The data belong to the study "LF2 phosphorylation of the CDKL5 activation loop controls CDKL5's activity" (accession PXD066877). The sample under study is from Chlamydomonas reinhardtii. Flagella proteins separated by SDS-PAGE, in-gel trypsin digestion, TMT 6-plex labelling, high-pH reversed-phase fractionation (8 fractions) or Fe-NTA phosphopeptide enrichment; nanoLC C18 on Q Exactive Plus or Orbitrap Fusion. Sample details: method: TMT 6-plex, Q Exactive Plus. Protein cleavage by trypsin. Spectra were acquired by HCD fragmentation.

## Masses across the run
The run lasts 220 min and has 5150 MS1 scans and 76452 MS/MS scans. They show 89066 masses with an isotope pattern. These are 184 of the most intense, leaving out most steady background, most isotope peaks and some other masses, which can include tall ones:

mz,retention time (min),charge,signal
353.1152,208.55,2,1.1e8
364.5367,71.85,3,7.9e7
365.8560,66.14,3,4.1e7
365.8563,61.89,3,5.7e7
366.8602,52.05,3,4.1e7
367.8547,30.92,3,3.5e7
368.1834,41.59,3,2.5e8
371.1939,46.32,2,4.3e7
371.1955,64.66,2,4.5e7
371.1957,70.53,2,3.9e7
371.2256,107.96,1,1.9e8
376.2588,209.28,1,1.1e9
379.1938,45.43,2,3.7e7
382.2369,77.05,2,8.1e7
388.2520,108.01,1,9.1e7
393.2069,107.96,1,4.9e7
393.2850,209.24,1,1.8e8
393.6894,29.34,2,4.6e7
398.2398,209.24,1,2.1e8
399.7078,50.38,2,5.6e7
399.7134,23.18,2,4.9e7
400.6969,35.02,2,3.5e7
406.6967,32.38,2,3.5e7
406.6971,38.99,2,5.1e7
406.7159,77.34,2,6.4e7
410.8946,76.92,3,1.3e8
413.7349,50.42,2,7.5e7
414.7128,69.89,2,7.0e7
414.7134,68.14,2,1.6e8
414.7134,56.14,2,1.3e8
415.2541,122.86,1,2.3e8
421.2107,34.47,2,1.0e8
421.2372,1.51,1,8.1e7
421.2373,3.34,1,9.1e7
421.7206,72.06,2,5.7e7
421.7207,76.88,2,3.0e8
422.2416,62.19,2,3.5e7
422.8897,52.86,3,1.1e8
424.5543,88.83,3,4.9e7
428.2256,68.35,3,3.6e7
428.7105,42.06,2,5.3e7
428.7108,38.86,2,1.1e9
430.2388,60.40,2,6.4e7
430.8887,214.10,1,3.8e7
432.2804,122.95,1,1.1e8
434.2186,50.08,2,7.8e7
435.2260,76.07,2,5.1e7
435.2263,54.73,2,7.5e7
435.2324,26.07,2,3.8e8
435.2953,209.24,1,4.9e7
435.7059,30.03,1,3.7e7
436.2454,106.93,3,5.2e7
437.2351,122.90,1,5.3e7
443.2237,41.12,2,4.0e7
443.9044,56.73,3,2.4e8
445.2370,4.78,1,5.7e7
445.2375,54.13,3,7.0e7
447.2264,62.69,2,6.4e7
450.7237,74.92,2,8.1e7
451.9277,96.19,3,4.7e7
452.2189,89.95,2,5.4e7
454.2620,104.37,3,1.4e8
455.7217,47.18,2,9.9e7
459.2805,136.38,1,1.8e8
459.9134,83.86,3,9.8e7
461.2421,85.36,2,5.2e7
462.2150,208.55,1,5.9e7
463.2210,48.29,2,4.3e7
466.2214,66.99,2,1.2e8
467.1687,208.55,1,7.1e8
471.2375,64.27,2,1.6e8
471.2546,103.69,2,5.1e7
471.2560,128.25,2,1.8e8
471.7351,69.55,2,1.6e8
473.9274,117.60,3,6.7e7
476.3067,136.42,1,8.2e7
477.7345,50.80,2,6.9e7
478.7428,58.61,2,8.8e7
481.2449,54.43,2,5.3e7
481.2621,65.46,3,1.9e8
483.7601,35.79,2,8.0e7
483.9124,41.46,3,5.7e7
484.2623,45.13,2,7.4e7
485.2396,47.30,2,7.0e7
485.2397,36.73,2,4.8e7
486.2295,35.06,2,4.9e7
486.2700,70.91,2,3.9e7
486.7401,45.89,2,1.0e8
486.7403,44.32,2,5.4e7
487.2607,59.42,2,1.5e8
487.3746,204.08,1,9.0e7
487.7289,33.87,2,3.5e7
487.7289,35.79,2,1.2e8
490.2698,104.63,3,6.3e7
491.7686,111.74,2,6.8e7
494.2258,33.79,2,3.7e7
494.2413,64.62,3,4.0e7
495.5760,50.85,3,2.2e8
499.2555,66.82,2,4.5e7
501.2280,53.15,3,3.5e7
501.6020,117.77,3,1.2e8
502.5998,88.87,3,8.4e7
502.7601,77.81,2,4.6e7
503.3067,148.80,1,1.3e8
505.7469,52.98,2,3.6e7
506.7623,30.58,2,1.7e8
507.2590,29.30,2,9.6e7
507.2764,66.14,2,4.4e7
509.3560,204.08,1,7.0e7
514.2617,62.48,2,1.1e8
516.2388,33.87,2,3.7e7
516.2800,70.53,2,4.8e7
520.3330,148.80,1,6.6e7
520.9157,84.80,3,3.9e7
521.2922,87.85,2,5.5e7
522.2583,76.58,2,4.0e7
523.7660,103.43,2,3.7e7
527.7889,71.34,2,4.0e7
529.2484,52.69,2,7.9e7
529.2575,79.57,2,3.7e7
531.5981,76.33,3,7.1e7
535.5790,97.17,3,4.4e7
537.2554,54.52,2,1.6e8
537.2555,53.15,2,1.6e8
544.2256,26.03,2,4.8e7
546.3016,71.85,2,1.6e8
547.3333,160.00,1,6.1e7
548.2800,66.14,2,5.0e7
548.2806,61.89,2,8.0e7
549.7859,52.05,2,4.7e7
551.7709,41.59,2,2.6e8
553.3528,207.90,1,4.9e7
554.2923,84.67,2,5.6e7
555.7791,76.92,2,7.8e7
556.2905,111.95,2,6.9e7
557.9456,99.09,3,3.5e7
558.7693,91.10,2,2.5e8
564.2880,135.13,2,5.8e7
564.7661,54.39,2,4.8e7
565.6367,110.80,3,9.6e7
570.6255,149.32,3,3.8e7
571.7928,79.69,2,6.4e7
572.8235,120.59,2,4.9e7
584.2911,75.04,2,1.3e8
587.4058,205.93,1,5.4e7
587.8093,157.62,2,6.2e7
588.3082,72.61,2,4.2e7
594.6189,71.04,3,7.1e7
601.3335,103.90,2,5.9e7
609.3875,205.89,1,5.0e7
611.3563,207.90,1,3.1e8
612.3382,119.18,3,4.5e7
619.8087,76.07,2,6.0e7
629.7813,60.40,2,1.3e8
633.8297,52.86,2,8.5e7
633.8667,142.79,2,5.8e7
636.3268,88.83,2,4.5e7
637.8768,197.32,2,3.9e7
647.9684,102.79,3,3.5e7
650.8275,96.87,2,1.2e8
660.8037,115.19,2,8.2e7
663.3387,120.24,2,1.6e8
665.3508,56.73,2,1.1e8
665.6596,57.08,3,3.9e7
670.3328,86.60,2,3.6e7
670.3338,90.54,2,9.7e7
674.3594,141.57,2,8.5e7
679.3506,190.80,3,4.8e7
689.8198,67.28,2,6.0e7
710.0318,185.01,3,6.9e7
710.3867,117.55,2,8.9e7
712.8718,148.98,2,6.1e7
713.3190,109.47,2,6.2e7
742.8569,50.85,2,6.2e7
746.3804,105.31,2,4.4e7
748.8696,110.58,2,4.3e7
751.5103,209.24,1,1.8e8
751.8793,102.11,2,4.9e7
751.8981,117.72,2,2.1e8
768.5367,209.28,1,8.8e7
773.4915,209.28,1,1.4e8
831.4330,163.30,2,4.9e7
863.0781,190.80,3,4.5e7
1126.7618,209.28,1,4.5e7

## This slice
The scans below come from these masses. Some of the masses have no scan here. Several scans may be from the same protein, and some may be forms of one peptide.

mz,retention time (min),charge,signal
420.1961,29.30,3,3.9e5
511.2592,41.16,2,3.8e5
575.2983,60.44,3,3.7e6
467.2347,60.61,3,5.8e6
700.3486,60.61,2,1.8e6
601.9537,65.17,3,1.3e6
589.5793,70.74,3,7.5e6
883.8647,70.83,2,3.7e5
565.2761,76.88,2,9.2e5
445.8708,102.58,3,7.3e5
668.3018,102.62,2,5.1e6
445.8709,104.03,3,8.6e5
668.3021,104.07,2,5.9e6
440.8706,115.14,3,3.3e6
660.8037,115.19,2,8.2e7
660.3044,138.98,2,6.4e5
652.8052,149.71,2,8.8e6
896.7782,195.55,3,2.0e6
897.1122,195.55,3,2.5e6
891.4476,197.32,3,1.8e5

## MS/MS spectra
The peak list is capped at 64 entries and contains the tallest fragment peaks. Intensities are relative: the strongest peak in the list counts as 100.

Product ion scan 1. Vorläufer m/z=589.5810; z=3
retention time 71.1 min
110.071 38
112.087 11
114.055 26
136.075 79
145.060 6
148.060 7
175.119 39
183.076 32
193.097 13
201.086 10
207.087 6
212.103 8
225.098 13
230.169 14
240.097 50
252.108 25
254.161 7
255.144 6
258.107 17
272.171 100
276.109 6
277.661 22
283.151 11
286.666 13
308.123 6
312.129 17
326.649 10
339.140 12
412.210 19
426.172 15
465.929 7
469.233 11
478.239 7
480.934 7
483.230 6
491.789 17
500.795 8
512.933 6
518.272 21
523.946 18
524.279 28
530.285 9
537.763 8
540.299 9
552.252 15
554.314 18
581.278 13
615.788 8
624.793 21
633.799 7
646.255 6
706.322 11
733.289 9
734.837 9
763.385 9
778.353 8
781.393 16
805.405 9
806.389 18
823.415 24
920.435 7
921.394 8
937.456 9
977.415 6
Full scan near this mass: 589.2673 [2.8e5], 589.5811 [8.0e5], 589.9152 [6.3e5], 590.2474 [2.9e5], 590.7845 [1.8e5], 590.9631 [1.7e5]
Ion assignments:
* 110.071 = H immonium
* 112.087 = R-17 immonium
* 114.055 = b1
* 136.075 = Y immonium
* 145.060 = internal-SG
* 175.119 = y1
* 183.076 = b2-18
* 201.086 = b2
* 207.087 = internal-SH-18
* 212.103 = internal-NP
* 225.098 = internal-SH
* 240.097 = b3-18
* 252.108 = internal-HN
* 254.161 = y2-18
* 255.144 = y2-17
* 258.107 = b3
* 272.171 = y2
* 277.661 = y5-98^2
* 308.123 = internal-SGY
* 312.129 = internal-SSH
* 326.649 = y5^2
* 339.140 = internal-SHN
* 412.210 = y8-98^2
* 426.172 = internal-SSHN
* 469.233 = y9-98^2
* 483.230 = internal-PGDGR
* 537.763 = y10-98^2
* 554.314 = y5-98
* 581.278 = y11-98^2
* 624.793 = y12-98^2
* 706.322 = y13-98^2
* 734.837 = y14-98^2
* 778.353 = y15-98^2
* 823.415 = y8-98
* 921.394 = y8
* 937.456 = y9-98
Candidate: (ac)-ASGYSSHNPGDGRS(ph)PR, 99%

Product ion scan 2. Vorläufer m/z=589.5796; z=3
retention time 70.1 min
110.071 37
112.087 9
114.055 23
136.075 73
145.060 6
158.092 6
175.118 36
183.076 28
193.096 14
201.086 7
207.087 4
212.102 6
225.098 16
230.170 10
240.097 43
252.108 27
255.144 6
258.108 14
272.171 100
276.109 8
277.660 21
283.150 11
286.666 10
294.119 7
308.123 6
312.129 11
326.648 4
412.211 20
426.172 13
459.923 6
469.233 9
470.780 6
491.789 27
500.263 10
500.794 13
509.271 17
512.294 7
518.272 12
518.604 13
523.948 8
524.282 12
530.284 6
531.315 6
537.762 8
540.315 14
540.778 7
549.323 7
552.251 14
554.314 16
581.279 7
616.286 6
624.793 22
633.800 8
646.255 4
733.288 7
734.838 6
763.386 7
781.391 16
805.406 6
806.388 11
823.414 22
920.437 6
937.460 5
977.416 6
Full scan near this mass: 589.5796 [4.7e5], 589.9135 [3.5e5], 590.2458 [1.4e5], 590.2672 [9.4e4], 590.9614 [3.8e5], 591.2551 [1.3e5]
Same precursor as scan 1. Recurring here: that scan's b1, b2, b3, y1, y2 and y5^2.
Ion assignments:
* 110.071 = H immonium
* 112.087 = R-17 immonium
* 114.055 = b1
* 136.075 = Y immonium
* 145.060 = internal-SG
* 158.092 = y1-17
* 175.118 = y1
* 183.076 = b2-18
* 201.086 = b2
* 207.087 = internal-SH-18
* 212.102 = internal-NP
* 225.098 = internal-SH
* 240.097 = b3-18
* 252.108 = internal-HN
* 255.144 = y2-17
* 258.108 = b3
* 272.171 = y2
* 277.660 = y5-98^2
* 294.119 = internal-SSH-18
* 308.123 = internal-SGY
* 312.129 = internal-SSH
* 326.648 = y5^2
* 412.211 = y8-98^2
* 426.172 = internal-SSHN
* 469.233 = y9-98^2
* 537.762 = y10-98^2
* 554.314 = y5-98
* 581.279 = y11-98^2
* 624.793 = y12-98^2
* 734.838 = y14-98^2
* 823.414 = y8-98
* 937.460 = y9-98
Candidate: (ac)-ASGYSSHNPGDGRS(ph)PR, 99%

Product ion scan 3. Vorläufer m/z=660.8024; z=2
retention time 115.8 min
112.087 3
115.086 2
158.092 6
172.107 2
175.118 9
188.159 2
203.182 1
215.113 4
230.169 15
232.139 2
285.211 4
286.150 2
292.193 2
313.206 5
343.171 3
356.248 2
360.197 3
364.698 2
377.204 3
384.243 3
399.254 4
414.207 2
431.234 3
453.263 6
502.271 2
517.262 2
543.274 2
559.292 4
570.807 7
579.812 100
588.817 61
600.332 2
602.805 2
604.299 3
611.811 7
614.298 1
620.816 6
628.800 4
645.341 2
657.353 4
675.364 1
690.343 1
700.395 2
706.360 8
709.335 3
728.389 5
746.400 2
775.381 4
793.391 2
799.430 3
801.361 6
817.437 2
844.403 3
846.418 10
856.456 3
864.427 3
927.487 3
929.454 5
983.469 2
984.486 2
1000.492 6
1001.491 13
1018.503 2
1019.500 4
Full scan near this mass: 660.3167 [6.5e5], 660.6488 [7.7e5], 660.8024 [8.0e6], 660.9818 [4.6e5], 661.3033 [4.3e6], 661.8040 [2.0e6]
Ion assignments:
* 112.087 = R-17 immonium
* 158.092 = y1-17
* 175.118 = y1
* 215.113 = y2-17
* 230.169 = whole tag
* 232.139 = y2
* 286.150 = y3-17
* 343.171 = y4-17
* 360.197 = y4
* 377.204 = b1
* 384.243 = b2-64
* 414.207 = y5-17
* 431.234 = y5
* 502.271 = y6
* 517.262 = b3-98
* 559.292 = y7
* 611.811 = prec-98^2
* 628.800 = prec-64^2
* 706.360 = y8
* 775.381 = y9-98
* 846.418 = y10-98
Candidate: (tmt)-M(ox)AS(ph)FGAAGAGR, 99%

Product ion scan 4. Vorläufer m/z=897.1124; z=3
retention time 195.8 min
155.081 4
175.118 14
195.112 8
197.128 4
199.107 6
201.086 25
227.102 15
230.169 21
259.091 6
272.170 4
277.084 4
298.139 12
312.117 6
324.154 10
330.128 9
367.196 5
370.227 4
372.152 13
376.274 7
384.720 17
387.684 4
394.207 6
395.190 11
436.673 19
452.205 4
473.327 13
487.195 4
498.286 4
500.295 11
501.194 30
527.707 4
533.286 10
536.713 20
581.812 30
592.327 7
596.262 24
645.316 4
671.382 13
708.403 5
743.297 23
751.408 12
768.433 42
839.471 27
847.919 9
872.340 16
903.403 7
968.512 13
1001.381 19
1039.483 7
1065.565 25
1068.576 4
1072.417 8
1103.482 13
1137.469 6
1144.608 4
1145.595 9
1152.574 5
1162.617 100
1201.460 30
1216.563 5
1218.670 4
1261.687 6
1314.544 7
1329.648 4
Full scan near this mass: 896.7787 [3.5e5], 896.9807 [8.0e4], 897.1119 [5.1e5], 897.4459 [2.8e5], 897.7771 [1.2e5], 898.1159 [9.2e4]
Ion assignments:
* 175.118 = y1
* 195.112 = internal-PP
* 197.128 = internal-VP
* 199.107 = internal-PE-28
* 201.086 = internal-EA
* 227.102 = internal-PE
* 230.169 = whole tag
* 259.091 = internal-EE
* 277.084 = internal-M(ox)E
* 298.139 = internal-PEA
* 312.117 = internal-EEA-18
* 324.154 = internal-PPE
* 330.128 = internal-EEA
* 370.227 = b2-98
* 384.720 = y7^2
* 394.207 = internal-PPAQ
* 395.190 = internal-PPEA
* 498.286 = b3-98
* 533.286 = y10^2
* 581.812 = y11^2
* 596.262 = b3
* 645.316 = b4-98
* 671.382 = y6
* 743.297 = b4
* 751.408 = y7-17
* 768.433 = y7
* 839.471 = y8
* 872.340 = b5
* 903.403 = b6-98
* 968.512 = y9
* 1001.381 = b6
* 1065.565 = y10
* 1072.417 = b7
* 1103.482 = b8-98
* 1137.469 = b8-64
* 1144.608 = y11-18
* 1145.595 = y11-17
* 1162.617 = y11
* 1201.460 = b8
* 1216.563 = b9-98
* 1261.687 = y12
* 1314.544 = b9
* 1329.648 = b10-98
Candidate: (tmt)-S(ph)AQM(ox)EEAELLVPPEAPPAQLSR selected as M+1, 99%

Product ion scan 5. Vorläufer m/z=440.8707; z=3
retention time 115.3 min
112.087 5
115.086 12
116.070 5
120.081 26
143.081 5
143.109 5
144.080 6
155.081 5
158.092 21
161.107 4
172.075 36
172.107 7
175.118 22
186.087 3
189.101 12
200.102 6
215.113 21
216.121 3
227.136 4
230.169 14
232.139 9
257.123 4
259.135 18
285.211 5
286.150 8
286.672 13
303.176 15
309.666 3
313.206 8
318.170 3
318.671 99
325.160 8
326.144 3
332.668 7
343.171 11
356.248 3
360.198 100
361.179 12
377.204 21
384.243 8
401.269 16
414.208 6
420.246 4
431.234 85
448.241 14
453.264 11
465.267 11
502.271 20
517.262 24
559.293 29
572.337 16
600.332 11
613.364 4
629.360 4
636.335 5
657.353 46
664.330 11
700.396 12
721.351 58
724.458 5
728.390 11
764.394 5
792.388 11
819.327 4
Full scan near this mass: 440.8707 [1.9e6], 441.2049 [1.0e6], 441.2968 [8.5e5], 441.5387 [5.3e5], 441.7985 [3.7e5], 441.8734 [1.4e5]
Same neutral mass as scan 3, at another charge. Recurring here: scan 3's b1, y1, y2, y4, y5, y6 and y7.
Ion assignments:
* 112.087 = R-17 immonium
* 115.086 = internal-AA-28
* 120.081 = F immonium
* 143.081 = internal-AA
* 158.092 = y1-17
* 175.118 = y1
* 186.087 = internal-GAG
* 200.102 = internal-GAA
* 215.113 = y2-17
* 216.121 = y5^2
* 230.169 = whole tag
* 232.139 = y2
* 257.123 = internal-GAAG
* 286.150 = y3-17
* 303.176 = y3
* 343.171 = y4-17
* 360.198 = y4
* 377.204 = b1
* 384.243 = b2-64
* 414.208 = y5-17
* 420.246 = a2
* 431.234 = y5
* 448.241 = b2
* 502.271 = y6
* 517.262 = b3-98
* 559.293 = y7
* 664.330 = b4-98
* 721.351 = b5-98
* 792.388 = b6-98
* 819.327 = b5
Candidate: (tmt)-M(ox)AS(ph)FGAAGAGR, 99%

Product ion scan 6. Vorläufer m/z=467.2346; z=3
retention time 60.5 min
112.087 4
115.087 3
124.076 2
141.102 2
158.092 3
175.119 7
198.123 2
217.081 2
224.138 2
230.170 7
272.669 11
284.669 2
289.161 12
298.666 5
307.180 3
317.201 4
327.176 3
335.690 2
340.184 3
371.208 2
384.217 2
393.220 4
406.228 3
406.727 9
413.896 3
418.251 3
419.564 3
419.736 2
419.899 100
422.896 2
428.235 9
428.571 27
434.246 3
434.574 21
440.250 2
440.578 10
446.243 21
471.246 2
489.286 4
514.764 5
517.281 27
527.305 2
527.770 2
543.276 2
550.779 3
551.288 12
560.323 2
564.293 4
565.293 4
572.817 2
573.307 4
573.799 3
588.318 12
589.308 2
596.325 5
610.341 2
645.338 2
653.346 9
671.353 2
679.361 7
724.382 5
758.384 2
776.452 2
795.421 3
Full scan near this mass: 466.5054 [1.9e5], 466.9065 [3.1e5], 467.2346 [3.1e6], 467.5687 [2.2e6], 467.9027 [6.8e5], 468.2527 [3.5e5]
Ion assignments:
* 112.087 = R-17 immonium
* 158.092 = y1-17
* 175.119 = y1
* 230.170 = whole tag
* 272.669 = y5^2
* 289.161 = y3
* 307.180 = y6-98^2
* 317.201 = b1
* 393.220 = y8-98^2
* 418.251 = a2
* 428.235 = b2-18
* 434.574 = prec-98^3
* 446.243 = b2
* 489.286 = a3
* 517.281 = b3
* 527.305 = y5-17
* 560.323 = a4
* 588.318 = b4
* 671.353 = b5-18
* 758.384 = b6-98
Candidate: (tmt)-SEAATS(ph)VRGGR, 95% / (tmt)-SEAAT(ph)SVRGGR, 5%
Localization is not certain.

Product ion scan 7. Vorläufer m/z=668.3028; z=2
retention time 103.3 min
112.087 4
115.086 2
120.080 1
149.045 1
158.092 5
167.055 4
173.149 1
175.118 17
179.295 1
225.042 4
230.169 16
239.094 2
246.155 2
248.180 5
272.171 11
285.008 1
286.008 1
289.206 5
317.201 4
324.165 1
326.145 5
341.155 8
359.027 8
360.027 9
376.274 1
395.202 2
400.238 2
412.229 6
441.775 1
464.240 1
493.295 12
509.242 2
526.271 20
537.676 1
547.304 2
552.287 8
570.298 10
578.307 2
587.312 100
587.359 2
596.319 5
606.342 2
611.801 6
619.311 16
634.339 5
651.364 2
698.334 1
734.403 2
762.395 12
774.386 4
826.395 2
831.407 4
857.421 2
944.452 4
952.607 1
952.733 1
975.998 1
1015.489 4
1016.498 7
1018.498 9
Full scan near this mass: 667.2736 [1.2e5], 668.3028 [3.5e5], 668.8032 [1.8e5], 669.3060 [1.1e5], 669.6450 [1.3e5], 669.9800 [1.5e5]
Ion assignments:
* 112.087 = R-17 immonium
* 120.080 = F immonium
* 158.092 = y1-17
* 175.118 = y1
* 230.169 = whole tag
* 246.155 = y2
* 289.206 = a1
* 317.201 = b1
* 400.238 = b2-64
* 412.229 = y4-98
* 464.240 = b2
* 547.304 = b3-64
* 619.311 = prec-98^2
* 634.339 = b4-64
* 698.334 = b4
* 762.395 = b5-64
* 774.386 = y7-98
* 826.395 = b5
Candidate: (tmt)-SM(ox)FSQPS(ph)AR, 98%

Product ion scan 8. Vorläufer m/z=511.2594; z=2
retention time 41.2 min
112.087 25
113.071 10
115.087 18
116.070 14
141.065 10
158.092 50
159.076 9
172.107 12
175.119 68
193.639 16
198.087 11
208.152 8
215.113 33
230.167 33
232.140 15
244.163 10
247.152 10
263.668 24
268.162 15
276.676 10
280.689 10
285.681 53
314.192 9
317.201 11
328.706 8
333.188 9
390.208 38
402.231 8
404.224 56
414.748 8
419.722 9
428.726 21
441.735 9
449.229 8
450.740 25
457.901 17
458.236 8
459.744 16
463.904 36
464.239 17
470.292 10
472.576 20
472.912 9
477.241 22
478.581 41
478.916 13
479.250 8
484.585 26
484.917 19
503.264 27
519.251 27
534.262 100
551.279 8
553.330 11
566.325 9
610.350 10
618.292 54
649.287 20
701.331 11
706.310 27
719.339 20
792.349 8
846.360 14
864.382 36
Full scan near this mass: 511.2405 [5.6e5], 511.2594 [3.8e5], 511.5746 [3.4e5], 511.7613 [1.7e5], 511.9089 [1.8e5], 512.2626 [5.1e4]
Ion assignments:
* 112.087 = R-17 immonium
* 158.092 = y1-17
* 175.119 = y1
* 215.113 = y2-17
* 232.140 = y2
* 317.201 = b1
* 404.224 = y4
* 503.264 = b3
* 519.251 = y5
* 618.292 = b4
* 701.331 = b5-18
* 719.339 = b5
Candidate: (tmt)-SADDTAGR, 99%

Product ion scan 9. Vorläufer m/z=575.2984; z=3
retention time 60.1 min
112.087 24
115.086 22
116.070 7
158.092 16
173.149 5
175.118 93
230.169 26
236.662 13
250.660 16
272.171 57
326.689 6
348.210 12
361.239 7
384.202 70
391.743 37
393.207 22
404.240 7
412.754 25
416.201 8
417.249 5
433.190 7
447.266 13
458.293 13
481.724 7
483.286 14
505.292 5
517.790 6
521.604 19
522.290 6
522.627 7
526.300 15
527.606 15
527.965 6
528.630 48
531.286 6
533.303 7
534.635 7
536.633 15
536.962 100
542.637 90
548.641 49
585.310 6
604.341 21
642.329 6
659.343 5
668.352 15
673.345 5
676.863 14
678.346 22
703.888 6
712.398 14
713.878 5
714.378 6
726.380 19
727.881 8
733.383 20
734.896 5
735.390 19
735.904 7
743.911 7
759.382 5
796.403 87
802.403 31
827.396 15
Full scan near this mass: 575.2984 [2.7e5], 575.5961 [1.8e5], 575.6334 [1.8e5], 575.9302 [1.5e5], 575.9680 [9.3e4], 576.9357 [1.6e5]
Ion assignments:
* 112.087 = R-17 immonium
* 158.092 = y1-17
* 175.118 = y1
* 230.169 = whole tag
* 250.660 = b3^2
* 404.240 = b6-17^2
* 412.754 = b6^2
* 447.266 = b7-98^2
* 483.286 = b3-17
* 533.303 = y5
* 542.637 = prec-98^3
* 604.341 = y6
* 676.863 = b12-98^2
* 733.383 = y7
* 802.403 = y8-98
Candidate: (tmt)-GGRPARS(ph)EAATSVR, 99%

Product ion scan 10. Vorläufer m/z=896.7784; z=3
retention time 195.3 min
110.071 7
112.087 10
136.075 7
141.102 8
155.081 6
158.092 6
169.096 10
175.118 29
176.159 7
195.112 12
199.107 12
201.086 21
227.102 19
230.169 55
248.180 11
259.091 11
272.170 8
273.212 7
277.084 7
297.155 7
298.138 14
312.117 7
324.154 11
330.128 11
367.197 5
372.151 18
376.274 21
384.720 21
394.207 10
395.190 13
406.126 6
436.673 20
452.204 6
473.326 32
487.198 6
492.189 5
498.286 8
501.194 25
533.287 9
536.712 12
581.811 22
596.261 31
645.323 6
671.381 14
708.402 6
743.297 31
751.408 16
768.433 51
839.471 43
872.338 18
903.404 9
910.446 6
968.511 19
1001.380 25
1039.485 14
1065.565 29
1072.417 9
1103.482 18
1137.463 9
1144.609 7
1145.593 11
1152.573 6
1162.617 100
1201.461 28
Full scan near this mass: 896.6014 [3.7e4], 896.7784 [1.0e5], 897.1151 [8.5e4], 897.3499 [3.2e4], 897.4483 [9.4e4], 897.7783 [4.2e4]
Ion assignments:
* 112.087 = R-17 immonium
* 141.102 = internal-AP-28
* 158.092 = y1-17
* 169.096 = internal-AP
* 175.118 = y1
* 195.112 = internal-PP
* 199.107 = internal-PE-28
* 201.086 = internal-EA
* 227.102 = internal-PE
* 230.169 = whole tag
* 259.091 = internal-EE
* 277.084 = internal-M(ox)E
* 297.155 = internal-PAQ
* 298.138 = internal-PEA
* 312.117 = internal-EEA-18
* 324.154 = internal-PPE
* 330.128 = internal-EEA
* 384.720 = y7^2
* 394.207 = internal-PPAQ
* 395.190 = internal-PPEA
* 406.126 = internal-M(ox)EE
* 498.286 = b3-98
* 533.287 = y10^2
* 581.811 = y11^2
* 596.261 = b3
* 645.323 = b4-98
* 671.381 = y6
* 743.297 = b4
* 751.408 = y7-17
* 768.433 = y7
* 839.471 = y8
* 872.338 = b5
* 903.404 = b6-98
* 968.511 = y9
* 1001.380 = b6
* 1065.565 = y10
* 1072.417 = b7
* 1103.482 = b8-98
* 1137.463 = b8-64
* 1144.609 = y11-18
* 1145.593 = y11-17
* 1162.617 = y11
* 1201.461 = b8
Candidate: (tmt)-S(ph)AQM(ox)EEAELLVPPEAPPAQLSR, 99%

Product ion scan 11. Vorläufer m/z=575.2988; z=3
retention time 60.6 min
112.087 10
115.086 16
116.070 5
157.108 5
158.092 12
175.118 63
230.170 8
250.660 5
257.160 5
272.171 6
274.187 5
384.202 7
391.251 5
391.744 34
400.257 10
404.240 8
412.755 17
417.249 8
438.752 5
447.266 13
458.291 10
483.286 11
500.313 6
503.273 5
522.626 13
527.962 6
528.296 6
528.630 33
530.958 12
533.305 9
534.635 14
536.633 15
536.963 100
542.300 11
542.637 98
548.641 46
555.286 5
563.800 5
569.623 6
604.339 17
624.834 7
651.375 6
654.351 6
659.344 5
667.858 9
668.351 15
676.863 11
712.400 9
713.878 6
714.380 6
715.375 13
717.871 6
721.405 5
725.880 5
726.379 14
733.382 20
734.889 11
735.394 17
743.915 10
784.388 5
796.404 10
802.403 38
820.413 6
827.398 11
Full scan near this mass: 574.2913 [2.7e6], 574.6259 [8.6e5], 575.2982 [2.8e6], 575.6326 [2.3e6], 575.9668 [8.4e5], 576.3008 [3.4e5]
Same precursor as scan 9. Recurring here: that scan's b3^2, b6^2, y1, y5, y6 and y7.
Ion assignments:
* 112.087 = R-17 immonium
* 157.108 = y1-18
* 158.092 = y1-17
* 175.118 = y1
* 230.170 = whole tag
* 250.660 = b3^2
* 257.160 = y2-17
* 274.187 = y2
* 404.240 = b6-17^2
* 412.755 = b6^2
* 447.266 = b7-98^2
* 483.286 = b3-17
* 500.313 = b3
* 533.305 = y5
* 542.637 = prec-98^3
* 563.800 = y11-98^2
* 569.623 = prec-17^3
* 604.339 = y6
* 651.375 = b5-17
* 676.863 = b12-98^2
* 715.375 = y7-18
* 733.382 = y7
* 802.403 = y8-98
Candidate: (tmt)-GGRPARS(ph)EAATSVR, 99%

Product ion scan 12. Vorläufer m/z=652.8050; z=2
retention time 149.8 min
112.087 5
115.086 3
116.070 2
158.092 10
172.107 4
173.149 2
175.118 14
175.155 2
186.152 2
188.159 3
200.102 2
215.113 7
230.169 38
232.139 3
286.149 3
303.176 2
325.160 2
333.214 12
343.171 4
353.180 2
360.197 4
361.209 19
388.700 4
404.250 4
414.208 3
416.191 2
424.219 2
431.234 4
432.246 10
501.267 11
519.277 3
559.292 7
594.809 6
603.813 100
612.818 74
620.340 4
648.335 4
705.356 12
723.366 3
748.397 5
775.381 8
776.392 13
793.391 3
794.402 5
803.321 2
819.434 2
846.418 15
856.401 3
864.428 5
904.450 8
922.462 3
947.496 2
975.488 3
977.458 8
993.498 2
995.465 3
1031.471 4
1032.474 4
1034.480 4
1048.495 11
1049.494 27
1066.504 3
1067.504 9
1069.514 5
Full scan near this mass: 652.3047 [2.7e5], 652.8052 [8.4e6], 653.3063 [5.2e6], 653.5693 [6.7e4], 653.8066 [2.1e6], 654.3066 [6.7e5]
Compared with scan 3, the neutral mass is about 15.99 Da lighter. The peaks in common include scan 3's y1, y2, y4, y5 and y7. Moved by the same mass: that scan's b1 to 361.209.
Ion assignments:
* 112.087 = R-17 immonium
* 158.092 = y1-17
* 175.118 = y1
* 200.102 = internal-GAA
* 215.113 = y2-17
* 230.169 = whole tag
* 232.139 = y2
* 286.149 = y3-17
* 303.176 = y3
* 333.214 = a1
* 343.171 = y4-17
* 360.197 = y4
* 361.209 = b1
* 404.250 = a2
* 414.208 = y5-17
* 431.234 = y5
* 432.246 = b2
* 501.267 = b3-98
* 559.292 = y7
* 603.813 = prec-98^2
* 648.335 = b4-98
* 705.356 = b5-98
* 775.381 = y9-98
* 776.392 = b6-98
* 846.418 = y10-98
* 904.450 = b8-98
* 975.488 = b9-98
Candidate: (tmt)-MAS(ph)FGAAGAGR, 99%

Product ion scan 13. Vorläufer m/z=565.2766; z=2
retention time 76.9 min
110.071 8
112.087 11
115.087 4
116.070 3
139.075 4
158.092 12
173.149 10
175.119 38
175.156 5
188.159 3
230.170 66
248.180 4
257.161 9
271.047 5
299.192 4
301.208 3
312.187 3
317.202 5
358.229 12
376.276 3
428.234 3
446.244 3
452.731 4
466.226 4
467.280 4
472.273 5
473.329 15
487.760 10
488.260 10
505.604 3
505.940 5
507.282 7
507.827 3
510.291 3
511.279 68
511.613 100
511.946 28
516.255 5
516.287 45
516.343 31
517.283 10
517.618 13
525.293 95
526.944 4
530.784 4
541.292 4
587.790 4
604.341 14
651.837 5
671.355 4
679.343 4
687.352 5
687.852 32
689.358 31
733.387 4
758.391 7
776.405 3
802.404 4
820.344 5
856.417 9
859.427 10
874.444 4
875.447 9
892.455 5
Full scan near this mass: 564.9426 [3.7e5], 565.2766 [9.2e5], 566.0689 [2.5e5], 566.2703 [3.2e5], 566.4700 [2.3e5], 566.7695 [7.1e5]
Relative to scan 6, the neutral mass is about 270.14 Da lighter. The peaks in common include scan 6's b1, b2, b3 and y1.
Ion assignments:
* 112.087 = R-17 immonium
* 158.092 = y1-17
* 175.119 = y1
* 230.170 = whole tag
* 257.161 = y2-17
* 317.202 = b1
* 428.234 = b2-18
* 446.244 = b2
* 516.287 = prec-98^2
* 517.283 = b3
* 671.355 = b5-98
* 758.391 = b6-98
Candidate: (tmt)-SEAAT(ph)SVR, 50% / (tmt)-SEAATS(ph)VR, 35% / (tmt)-S(ph)EAATSVR, 10%
Localization is not certain.

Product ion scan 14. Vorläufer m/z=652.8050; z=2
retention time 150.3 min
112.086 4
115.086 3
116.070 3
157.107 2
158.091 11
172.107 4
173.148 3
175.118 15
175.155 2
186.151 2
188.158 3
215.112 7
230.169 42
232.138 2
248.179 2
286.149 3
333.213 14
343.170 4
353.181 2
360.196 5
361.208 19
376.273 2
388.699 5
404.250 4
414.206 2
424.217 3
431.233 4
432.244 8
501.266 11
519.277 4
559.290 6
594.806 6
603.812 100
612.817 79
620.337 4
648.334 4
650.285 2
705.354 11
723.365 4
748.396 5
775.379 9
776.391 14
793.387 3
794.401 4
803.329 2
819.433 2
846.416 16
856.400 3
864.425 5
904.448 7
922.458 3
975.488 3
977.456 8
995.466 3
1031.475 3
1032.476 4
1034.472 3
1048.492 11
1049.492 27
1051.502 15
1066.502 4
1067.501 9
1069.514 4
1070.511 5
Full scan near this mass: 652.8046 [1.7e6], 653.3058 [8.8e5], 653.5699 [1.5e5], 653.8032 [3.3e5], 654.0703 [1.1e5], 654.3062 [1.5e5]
The same precursor as scan 12. The peaks in common include that scan's b1, b2, y1, y2, y4, y5 and y7.
Ion assignments:
* 112.086 = R-17 immonium
* 157.107 = y1-18
* 158.091 = y1-17
* 175.118 = y1
* 215.112 = y2-17
* 230.169 = whole tag
* 232.138 = y2
* 286.149 = y3-17
* 333.213 = a1
* 343.170 = y4-17
* 360.196 = y4
* 361.208 = b1
* 404.250 = a2
* 414.206 = y5-17
* 431.233 = y5
* 432.244 = b2
* 501.266 = b3-98
* 559.290 = y7
* 603.812 = prec-98^2
* 648.334 = b4-98
* 705.354 = b5-98
* 775.379 = y9-98
* 776.391 = b6-98
* 803.329 = b5
* 846.416 = y10-98
* 904.448 = b8-98
* 975.488 = b9-98
Candidate: (tmt)-MAS(ph)FGAAGAGR, 99%

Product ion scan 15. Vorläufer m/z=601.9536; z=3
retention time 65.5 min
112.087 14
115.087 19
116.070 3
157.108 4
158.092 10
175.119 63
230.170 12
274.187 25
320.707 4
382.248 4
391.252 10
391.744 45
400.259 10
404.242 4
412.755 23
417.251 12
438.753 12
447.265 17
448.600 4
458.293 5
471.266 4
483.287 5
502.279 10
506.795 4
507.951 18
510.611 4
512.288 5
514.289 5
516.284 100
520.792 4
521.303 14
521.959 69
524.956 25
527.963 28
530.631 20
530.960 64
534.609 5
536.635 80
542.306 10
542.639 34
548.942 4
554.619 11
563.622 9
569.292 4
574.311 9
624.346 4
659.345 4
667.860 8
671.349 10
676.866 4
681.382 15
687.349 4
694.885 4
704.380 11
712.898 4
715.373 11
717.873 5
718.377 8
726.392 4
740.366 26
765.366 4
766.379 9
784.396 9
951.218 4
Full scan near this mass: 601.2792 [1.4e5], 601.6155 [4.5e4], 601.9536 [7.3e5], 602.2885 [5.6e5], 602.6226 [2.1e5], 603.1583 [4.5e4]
Compared with scan 11, this peptide measures about 79.96 Da heavier. Recurring here: that scan's b6^2, y1 and y2.
Ion assignments:
* 112.087 = R-17 immonium
* 157.108 = y1-18
* 158.092 = y1-17
* 175.119 = y1
* 230.170 = whole tag
* 274.187 = y2
* 404.242 = b6-17^2
* 412.755 = b6^2
* 447.265 = b7-98^2
* 483.287 = b3-17
* 569.292 = prec-98^3
* 715.373 = y7-98
* 766.379 = b13-98^2
Candidate: (tmt)-GGRPARS(ph)EAATS(ph)VR, 60% / (tmt)-GGRPARS(ph)EAAT(ph)SVR, 20% / (tmt)-GGRPARSEAAT(ph)S(ph)VR, 10%
Localization is not certain.

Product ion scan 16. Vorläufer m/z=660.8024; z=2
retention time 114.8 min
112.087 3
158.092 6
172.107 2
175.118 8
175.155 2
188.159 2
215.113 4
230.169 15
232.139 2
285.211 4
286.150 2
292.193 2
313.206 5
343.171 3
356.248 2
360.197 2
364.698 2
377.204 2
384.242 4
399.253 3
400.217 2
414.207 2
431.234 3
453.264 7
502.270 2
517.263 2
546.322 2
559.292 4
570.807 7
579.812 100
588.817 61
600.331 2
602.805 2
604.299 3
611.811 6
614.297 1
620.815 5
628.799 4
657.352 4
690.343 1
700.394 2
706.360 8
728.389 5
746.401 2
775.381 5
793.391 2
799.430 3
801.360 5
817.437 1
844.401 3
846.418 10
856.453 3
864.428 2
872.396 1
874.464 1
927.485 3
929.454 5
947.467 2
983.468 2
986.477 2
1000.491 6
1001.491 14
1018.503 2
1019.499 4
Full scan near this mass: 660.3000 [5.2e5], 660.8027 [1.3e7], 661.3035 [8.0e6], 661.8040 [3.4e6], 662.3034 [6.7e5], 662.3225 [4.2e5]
The same precursor as scan 3. Recurring here: that scan's b1, y1, y2, y4, y5, y6, y7 and y8.
Ion assignments:
* 112.087 = R-17 immonium
* 158.092 = y1-17
* 175.118 = y1
* 215.113 = y2-17
* 230.169 = whole tag
* 232.139 = y2
* 286.150 = y3-17
* 343.171 = y4-17
* 360.197 = y4
* 377.204 = b1
* 384.242 = b2-64
* 414.207 = y5-17
* 431.234 = y5
* 502.270 = y6
* 517.263 = b3-98
* 559.292 = y7
* 611.811 = prec-98^2
* 628.799 = prec-64^2
* 706.360 = y8
* 775.381 = y9-98
* 846.418 = y10-98
Candidate: (tmt)-M(ox)AS(ph)FGAAGAGR, 99%

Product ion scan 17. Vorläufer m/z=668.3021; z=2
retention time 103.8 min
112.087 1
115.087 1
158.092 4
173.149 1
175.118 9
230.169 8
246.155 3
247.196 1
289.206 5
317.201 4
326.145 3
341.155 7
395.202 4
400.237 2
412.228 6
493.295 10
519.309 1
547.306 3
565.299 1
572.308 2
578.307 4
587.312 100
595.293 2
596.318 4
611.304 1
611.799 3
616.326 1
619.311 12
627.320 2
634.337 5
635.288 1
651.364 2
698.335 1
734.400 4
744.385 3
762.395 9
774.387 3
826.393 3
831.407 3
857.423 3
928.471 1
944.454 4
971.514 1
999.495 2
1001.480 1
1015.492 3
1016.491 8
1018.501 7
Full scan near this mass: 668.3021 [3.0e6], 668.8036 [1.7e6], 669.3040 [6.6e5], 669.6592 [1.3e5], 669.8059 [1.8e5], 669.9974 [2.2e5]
The same precursor as scan 7. The peaks in common include that scan's b1, b4, b5, y1 and y2.
Ion assignments:
* 112.087 = R-17 immonium
* 158.092 = y1-17
* 175.118 = y1
* 230.169 = whole tag
* 246.155 = y2
* 289.206 = a1
* 317.201 = b1
* 400.237 = b2-64
* 412.228 = y4-98
* 547.306 = b3-64
* 611.304 = b3
* 619.311 = prec-98^2
* 627.320 = y6-98
* 634.337 = b4-64
* 698.335 = b4
* 762.395 = b5-64
* 774.387 = y7-98
* 826.393 = b5
Candidate: (tmt)-SM(ox)FSQPS(ph)AR, 99%

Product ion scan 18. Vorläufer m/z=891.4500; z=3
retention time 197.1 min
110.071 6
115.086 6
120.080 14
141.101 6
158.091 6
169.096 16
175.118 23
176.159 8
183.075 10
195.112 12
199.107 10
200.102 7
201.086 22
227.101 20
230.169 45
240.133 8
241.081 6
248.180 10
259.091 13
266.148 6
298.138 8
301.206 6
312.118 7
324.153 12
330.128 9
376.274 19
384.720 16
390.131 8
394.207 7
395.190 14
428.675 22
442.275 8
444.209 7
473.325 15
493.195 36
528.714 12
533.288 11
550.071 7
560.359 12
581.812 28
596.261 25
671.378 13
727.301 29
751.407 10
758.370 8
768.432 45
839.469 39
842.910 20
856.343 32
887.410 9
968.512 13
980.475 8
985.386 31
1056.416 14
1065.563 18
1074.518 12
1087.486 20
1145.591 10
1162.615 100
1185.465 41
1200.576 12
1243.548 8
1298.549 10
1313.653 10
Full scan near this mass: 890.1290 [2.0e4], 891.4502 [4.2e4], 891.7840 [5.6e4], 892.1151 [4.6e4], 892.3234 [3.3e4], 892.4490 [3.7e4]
Relative to scan 10, this peptide measures about 15.99 Da lighter. Recurring here: scan 10's y7, y7^2, y8, y9, y10, y10^2, y11 and y11^2. Shifted by that mass: that scan's b4 to 727.301, b5 to 856.343, b6 to 985.386, b7 to 1056.416, b8 to 1185.465.
Ion assignments:
* 141.101 = internal-AP-28
* 158.091 = y1-17
* 169.096 = internal-AP
* 175.118 = y1
* 183.075 = internal-EA-18
* 195.112 = internal-PP
* 199.107 = internal-PE-28
* 200.102 = internal-AQ
* 201.086 = internal-EA
* 227.101 = internal-PE
* 230.169 = whole tag
* 241.081 = internal-EE-18
* 259.091 = internal-EE
* 266.148 = internal-APP
* 298.138 = internal-PEA
* 312.118 = internal-EEA-18
* 324.153 = internal-PPE
* 330.128 = internal-EEA
* 384.720 = y7^2
* 390.131 = internal-MEE
* 394.207 = internal-PPAQ
* 395.190 = internal-PPEA
* 533.288 = y10^2
* 581.812 = y11^2
* 596.261 = b3
* 671.378 = y6
* 727.301 = b4
* 751.407 = y7-17
* 758.370 = b5-98
* 768.432 = y7
* 839.469 = y8
* 856.343 = b5
* 887.410 = b6-98
* 968.512 = y9
* 985.386 = b6
* 1056.416 = b7
* 1065.563 = y10
* 1087.486 = b8-98
* 1145.591 = y11-17
* 1162.615 = y11
* 1185.465 = b8
* 1200.576 = b9-98
* 1298.549 = b9
* 1313.653 = b10-98
Candidate: (tmt)-S(ph)AQMEEAELLVPPEAPPAQLSR, 98%

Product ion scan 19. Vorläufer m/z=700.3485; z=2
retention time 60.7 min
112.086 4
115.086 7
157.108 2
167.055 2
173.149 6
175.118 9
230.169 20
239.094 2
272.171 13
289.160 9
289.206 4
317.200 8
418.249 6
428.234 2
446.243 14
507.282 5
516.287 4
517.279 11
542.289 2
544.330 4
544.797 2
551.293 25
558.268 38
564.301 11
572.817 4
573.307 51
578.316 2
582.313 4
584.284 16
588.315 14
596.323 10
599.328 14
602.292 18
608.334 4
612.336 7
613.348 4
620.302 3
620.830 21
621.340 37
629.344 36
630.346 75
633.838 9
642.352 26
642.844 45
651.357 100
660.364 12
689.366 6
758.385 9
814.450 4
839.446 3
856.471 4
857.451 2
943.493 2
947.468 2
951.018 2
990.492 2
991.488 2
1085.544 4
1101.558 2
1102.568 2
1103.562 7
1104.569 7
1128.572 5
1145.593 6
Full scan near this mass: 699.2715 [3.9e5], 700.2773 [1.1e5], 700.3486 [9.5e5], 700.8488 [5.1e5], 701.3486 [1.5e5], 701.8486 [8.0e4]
Same neutral mass as scan 6, in a different charge state and at about the same time. Recurring here: that scan's b1, b2, b3, b4, y1 and y3.
Ion assignments:
* 112.086 = R-17 immonium
* 157.108 = y1-18
* 175.118 = y1
* 230.169 = whole tag
* 289.160 = y3
* 289.206 = a1
* 317.200 = b1
* 418.249 = a2
* 428.234 = b2-18
* 446.243 = b2
* 507.282 = b8-98^2
* 517.279 = b3
* 544.330 = y5
* 564.301 = b10-98^2
* 588.315 = b4
* 613.348 = y6-98
* 651.357 = prec-98^2
* 689.366 = b5
* 758.385 = b6-98
* 856.471 = y9-98
* 857.451 = b7-98
Candidate: (tmt)-SEAATS(ph)VRGGR, 98%

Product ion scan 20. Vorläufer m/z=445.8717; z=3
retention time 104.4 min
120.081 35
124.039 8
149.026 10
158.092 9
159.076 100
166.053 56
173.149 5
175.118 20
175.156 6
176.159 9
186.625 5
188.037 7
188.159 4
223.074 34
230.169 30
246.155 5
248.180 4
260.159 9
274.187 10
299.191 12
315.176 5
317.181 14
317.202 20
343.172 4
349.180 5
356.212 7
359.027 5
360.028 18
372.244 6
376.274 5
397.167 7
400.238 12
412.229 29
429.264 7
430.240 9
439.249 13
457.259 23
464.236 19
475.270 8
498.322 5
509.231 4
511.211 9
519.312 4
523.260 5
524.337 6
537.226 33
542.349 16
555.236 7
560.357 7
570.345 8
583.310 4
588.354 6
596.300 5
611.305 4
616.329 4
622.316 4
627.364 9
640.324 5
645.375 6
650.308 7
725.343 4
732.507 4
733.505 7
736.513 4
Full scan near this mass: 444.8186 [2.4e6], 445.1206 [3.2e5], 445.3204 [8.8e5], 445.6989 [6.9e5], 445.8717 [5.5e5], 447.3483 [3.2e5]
Same neutral mass as scan 7, in a different charge state. A modification may sit on another residue here, which would move the fragments between the two sites. The peaks in common include scan 7's b1, b2, y1 and y2.
Ion assignments:
* 120.081 = F immonium
* 158.092 = y1-17
* 175.118 = y1
* 230.169 = whole tag
* 246.155 = y2
* 315.176 = y3-18
* 317.202 = b1
* 400.238 = b2-64
* 412.229 = y4-18
* 430.240 = y4
* 464.236 = b2
* 583.310 = a3
* 611.305 = b3
Candidate: (tmt)-SM(ox)FS(ph)QPSAR, 80% / (tmt)-SM(ox)FSQPS(ph)AR, 20%
Localization is not certain.

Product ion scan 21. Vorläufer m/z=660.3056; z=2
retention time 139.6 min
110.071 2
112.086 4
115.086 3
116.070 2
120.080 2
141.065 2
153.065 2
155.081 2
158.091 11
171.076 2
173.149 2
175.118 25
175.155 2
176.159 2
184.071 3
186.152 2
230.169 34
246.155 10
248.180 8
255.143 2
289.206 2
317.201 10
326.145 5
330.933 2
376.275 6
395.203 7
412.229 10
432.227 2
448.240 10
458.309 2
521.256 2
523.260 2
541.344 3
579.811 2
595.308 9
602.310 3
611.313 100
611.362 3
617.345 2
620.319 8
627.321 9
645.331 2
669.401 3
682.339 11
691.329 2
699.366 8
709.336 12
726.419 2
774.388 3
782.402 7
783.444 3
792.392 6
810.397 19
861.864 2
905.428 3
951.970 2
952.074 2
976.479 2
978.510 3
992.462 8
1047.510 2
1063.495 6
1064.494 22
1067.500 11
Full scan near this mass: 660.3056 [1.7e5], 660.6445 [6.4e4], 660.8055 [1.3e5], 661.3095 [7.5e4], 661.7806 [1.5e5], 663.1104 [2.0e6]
Against scan 17, this peptide measures about 15.99 Da lighter. Recurring here: that scan's b1, y1 and y2. Shifted by that mass: scan 17's b3 to 595.308, b4 to 682.339, b5 to 810.397.
Ion assignments:
* 112.086 = R-17 immonium
* 120.080 = F immonium
* 158.091 = y1-17
* 175.118 = y1
* 230.169 = whole tag
* 246.155 = y2
* 289.206 = a1
* 317.201 = b1
* 412.229 = y4-98
* 448.240 = b2
* 595.308 = b3
* 611.313 = prec-98^2
* 627.321 = y6-98
* 682.339 = b4
* 774.388 = y7-98
* 782.402 = a5
* 792.392 = b5-18
* 810.397 = b5
* 905.428 = y8-98
* 976.479 = b7-98
* 1047.510 = b8-98
Candidate: (tmt)-SMFSQPS(ph)AR, 99%

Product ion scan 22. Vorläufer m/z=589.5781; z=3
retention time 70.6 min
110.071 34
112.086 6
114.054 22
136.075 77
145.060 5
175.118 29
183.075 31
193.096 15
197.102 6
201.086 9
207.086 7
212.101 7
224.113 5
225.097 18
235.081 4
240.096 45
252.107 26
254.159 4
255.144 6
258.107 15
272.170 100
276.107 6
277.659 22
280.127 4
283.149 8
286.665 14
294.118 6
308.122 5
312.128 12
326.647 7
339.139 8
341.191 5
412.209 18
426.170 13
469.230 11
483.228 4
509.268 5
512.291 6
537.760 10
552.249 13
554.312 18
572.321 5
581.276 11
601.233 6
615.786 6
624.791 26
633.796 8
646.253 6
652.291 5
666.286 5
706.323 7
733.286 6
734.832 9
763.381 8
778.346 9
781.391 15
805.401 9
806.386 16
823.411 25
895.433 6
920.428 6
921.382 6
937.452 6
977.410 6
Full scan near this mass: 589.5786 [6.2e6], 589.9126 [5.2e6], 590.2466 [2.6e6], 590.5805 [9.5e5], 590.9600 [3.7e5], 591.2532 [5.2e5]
The same precursor as scan 2. Shared peaks include that scan's b1, b2, b3, y1, y2 and y5^2.
Ion assignments:
* 110.071 = H immonium
* 112.086 = R-17 immonium
* 114.054 = b1
* 136.075 = Y immonium
* 145.060 = internal-SG
* 175.118 = y1
* 183.075 = b2-18
* 197.102 = internal-SH-28
* 201.086 = b2
* 207.086 = internal-SH-18
* 212.101 = internal-NP
* 224.113 = internal-HN-28
* 225.097 = internal-SH
* 240.096 = b3-18
* 252.107 = internal-HN
* 254.159 = y2-18
* 255.144 = y2-17
* 258.107 = b3
* 272.170 = y2
* 277.659 = y5-98^2
* 294.118 = internal-SSH-18
* 308.122 = internal-SGY
* 312.128 = internal-SSH
* 326.647 = y5^2
* 339.139 = internal-SHN
* 341.191 = y3-98
* 412.209 = y8-98^2
* 426.170 = internal-SSHN
* 469.230 = y9-98^2
* 483.228 = internal-PGDGR
* 537.760 = y10-98^2
* 554.312 = y5-98
* 581.276 = y11-98^2
* 624.791 = y12-98^2
* 652.291 = y5
* 706.323 = y13-98^2
* 734.832 = y14-98^2
* 778.346 = y15-98^2
* 823.411 = y8-98
* 921.382 = y8
* 937.452 = y9-98
Candidate: (ac)-ASGYSSHNPGDGRS(ph)PR, 99%

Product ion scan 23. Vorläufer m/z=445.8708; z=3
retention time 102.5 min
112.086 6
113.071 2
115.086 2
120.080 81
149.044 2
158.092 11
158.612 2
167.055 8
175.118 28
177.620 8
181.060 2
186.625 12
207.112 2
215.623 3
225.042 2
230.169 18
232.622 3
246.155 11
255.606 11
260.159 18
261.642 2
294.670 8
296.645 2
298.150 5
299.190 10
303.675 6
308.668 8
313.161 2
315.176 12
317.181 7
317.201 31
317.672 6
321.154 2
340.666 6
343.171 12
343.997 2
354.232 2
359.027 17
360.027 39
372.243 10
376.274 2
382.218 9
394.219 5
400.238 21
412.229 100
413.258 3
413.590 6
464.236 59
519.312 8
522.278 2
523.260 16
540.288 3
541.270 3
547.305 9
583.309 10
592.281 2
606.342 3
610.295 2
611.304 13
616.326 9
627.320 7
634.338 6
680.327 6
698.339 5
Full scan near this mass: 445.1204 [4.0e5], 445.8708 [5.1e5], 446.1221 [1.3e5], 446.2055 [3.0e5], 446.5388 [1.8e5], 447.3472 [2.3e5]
Same neutral mass as scan 7, at another charge. The peaks in common include that scan's b1, b2, b4, y1 and y2.
Ion assignments:
* 112.086 = R-17 immonium
* 120.080 = F immonium
* 158.092 = y1-17
* 175.118 = y1
* 230.169 = whole tag
* 246.155 = y2
* 255.606 = y4^2
* 315.176 = y3-98
* 317.201 = b1
* 400.238 = b2-64
* 412.229 = y4-98
* 464.236 = b2
* 540.288 = y5-98
* 547.305 = b3-64
* 583.309 = a3
* 611.304 = b3
* 627.320 = y6-98
* 634.338 = b4-64
* 680.327 = b4-18
* 698.339 = b4
Candidate: (tmt)-SM(ox)FSQPS(ph)AR, 95%

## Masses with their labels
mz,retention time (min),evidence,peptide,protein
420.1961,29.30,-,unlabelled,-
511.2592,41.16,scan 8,(tmt)-SADDTAGR,Uncharacterized protein (A0A2K3CRP4)
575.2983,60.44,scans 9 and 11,(tmt)-GGRPARS(ph)EAATSVR,Uncharacterized protein (A0A2K3CRP4)
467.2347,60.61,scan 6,(tmt)-SEAATS(ph)VRGGR (site uncertain),Uncharacterized protein (A0A2K3CRP4)
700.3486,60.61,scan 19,(tmt)-SEAATS(ph)VRGGR,Uncharacterized protein (A0A2K3CRP4)
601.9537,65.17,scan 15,(tmt)-GGRPARS(ph)EAATS(ph)VR (site uncertain),Uncharacterized protein (A0A2K3CRP4)
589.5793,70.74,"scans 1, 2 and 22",(ac)-ASGYSSHNPGDGRS(ph)PR,Uncharacterized protein (A0A2K3CRP4)
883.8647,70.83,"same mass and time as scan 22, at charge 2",(ac)-ASGYSSHNPGDGRS(ph)PR,Uncharacterized protein (A0A2K3CRP4)
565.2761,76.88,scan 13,(tmt)-SEAAT(ph)SVR (site uncertain),Uncharacterized protein (A0A2K3CRP4)
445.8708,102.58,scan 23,(tmt)-SM(ox)FSQPS(ph)AR,Uncharacterized protein (A0A2K3CRP4)
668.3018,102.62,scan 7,(tmt)-SM(ox)FSQPS(ph)AR,Uncharacterized protein (A0A2K3CRP4)
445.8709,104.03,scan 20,(tmt)-SM(ox)FS(ph)QPSAR (site uncertain),Uncharacterized protein (A0A2K3CRP4)
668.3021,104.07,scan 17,(tmt)-SM(ox)FSQPS(ph)AR,Uncharacterized protein (A0A2K3CRP4)
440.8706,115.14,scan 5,(tmt)-M(ox)AS(ph)FGAAGAGR,Uncharacterized protein (A0A2K3CRP4)
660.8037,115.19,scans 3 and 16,(tmt)-M(ox)AS(ph)FGAAGAGR,Uncharacterized protein (A0A2K3CRP4)
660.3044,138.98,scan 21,(tmt)-SMFSQPS(ph)AR,Uncharacterized protein (A0A2K3CRP4)
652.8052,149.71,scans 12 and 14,(tmt)-MAS(ph)FGAAGAGR,Uncharacterized protein (A0A2K3CRP4)
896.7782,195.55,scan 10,(tmt)-S(ph)AQM(ox)EEAELLVPPEAPPAQLSR,Uncharacterized protein (A0A2K3CRP4)
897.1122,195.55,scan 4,(tmt)-S(ph)AQM(ox)EEAELLVPPEAPPAQLSR selected as M+1,Uncharacterized protein (A0A2K3CRP4)
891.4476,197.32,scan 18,(tmt)-S(ph)AQMEEAELLVPPEAPPAQLSR,Uncharacterized protein (A0A2K3CRP4)

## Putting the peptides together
- Scans 1, 2, 3, 4, 5, 6, 7, 8, 9, 10, 11, 12, 13, 14, 15, 16, 17, 18, 19, 20, 21, 22 and 23: 8 peptides of Uncharacterized protein (CHLRE_17g740261v5, A0A2K3CRP4). These scans cover residues 2-17, 21-51, 85-101, 401-408 and 661-671 of its 810 residues.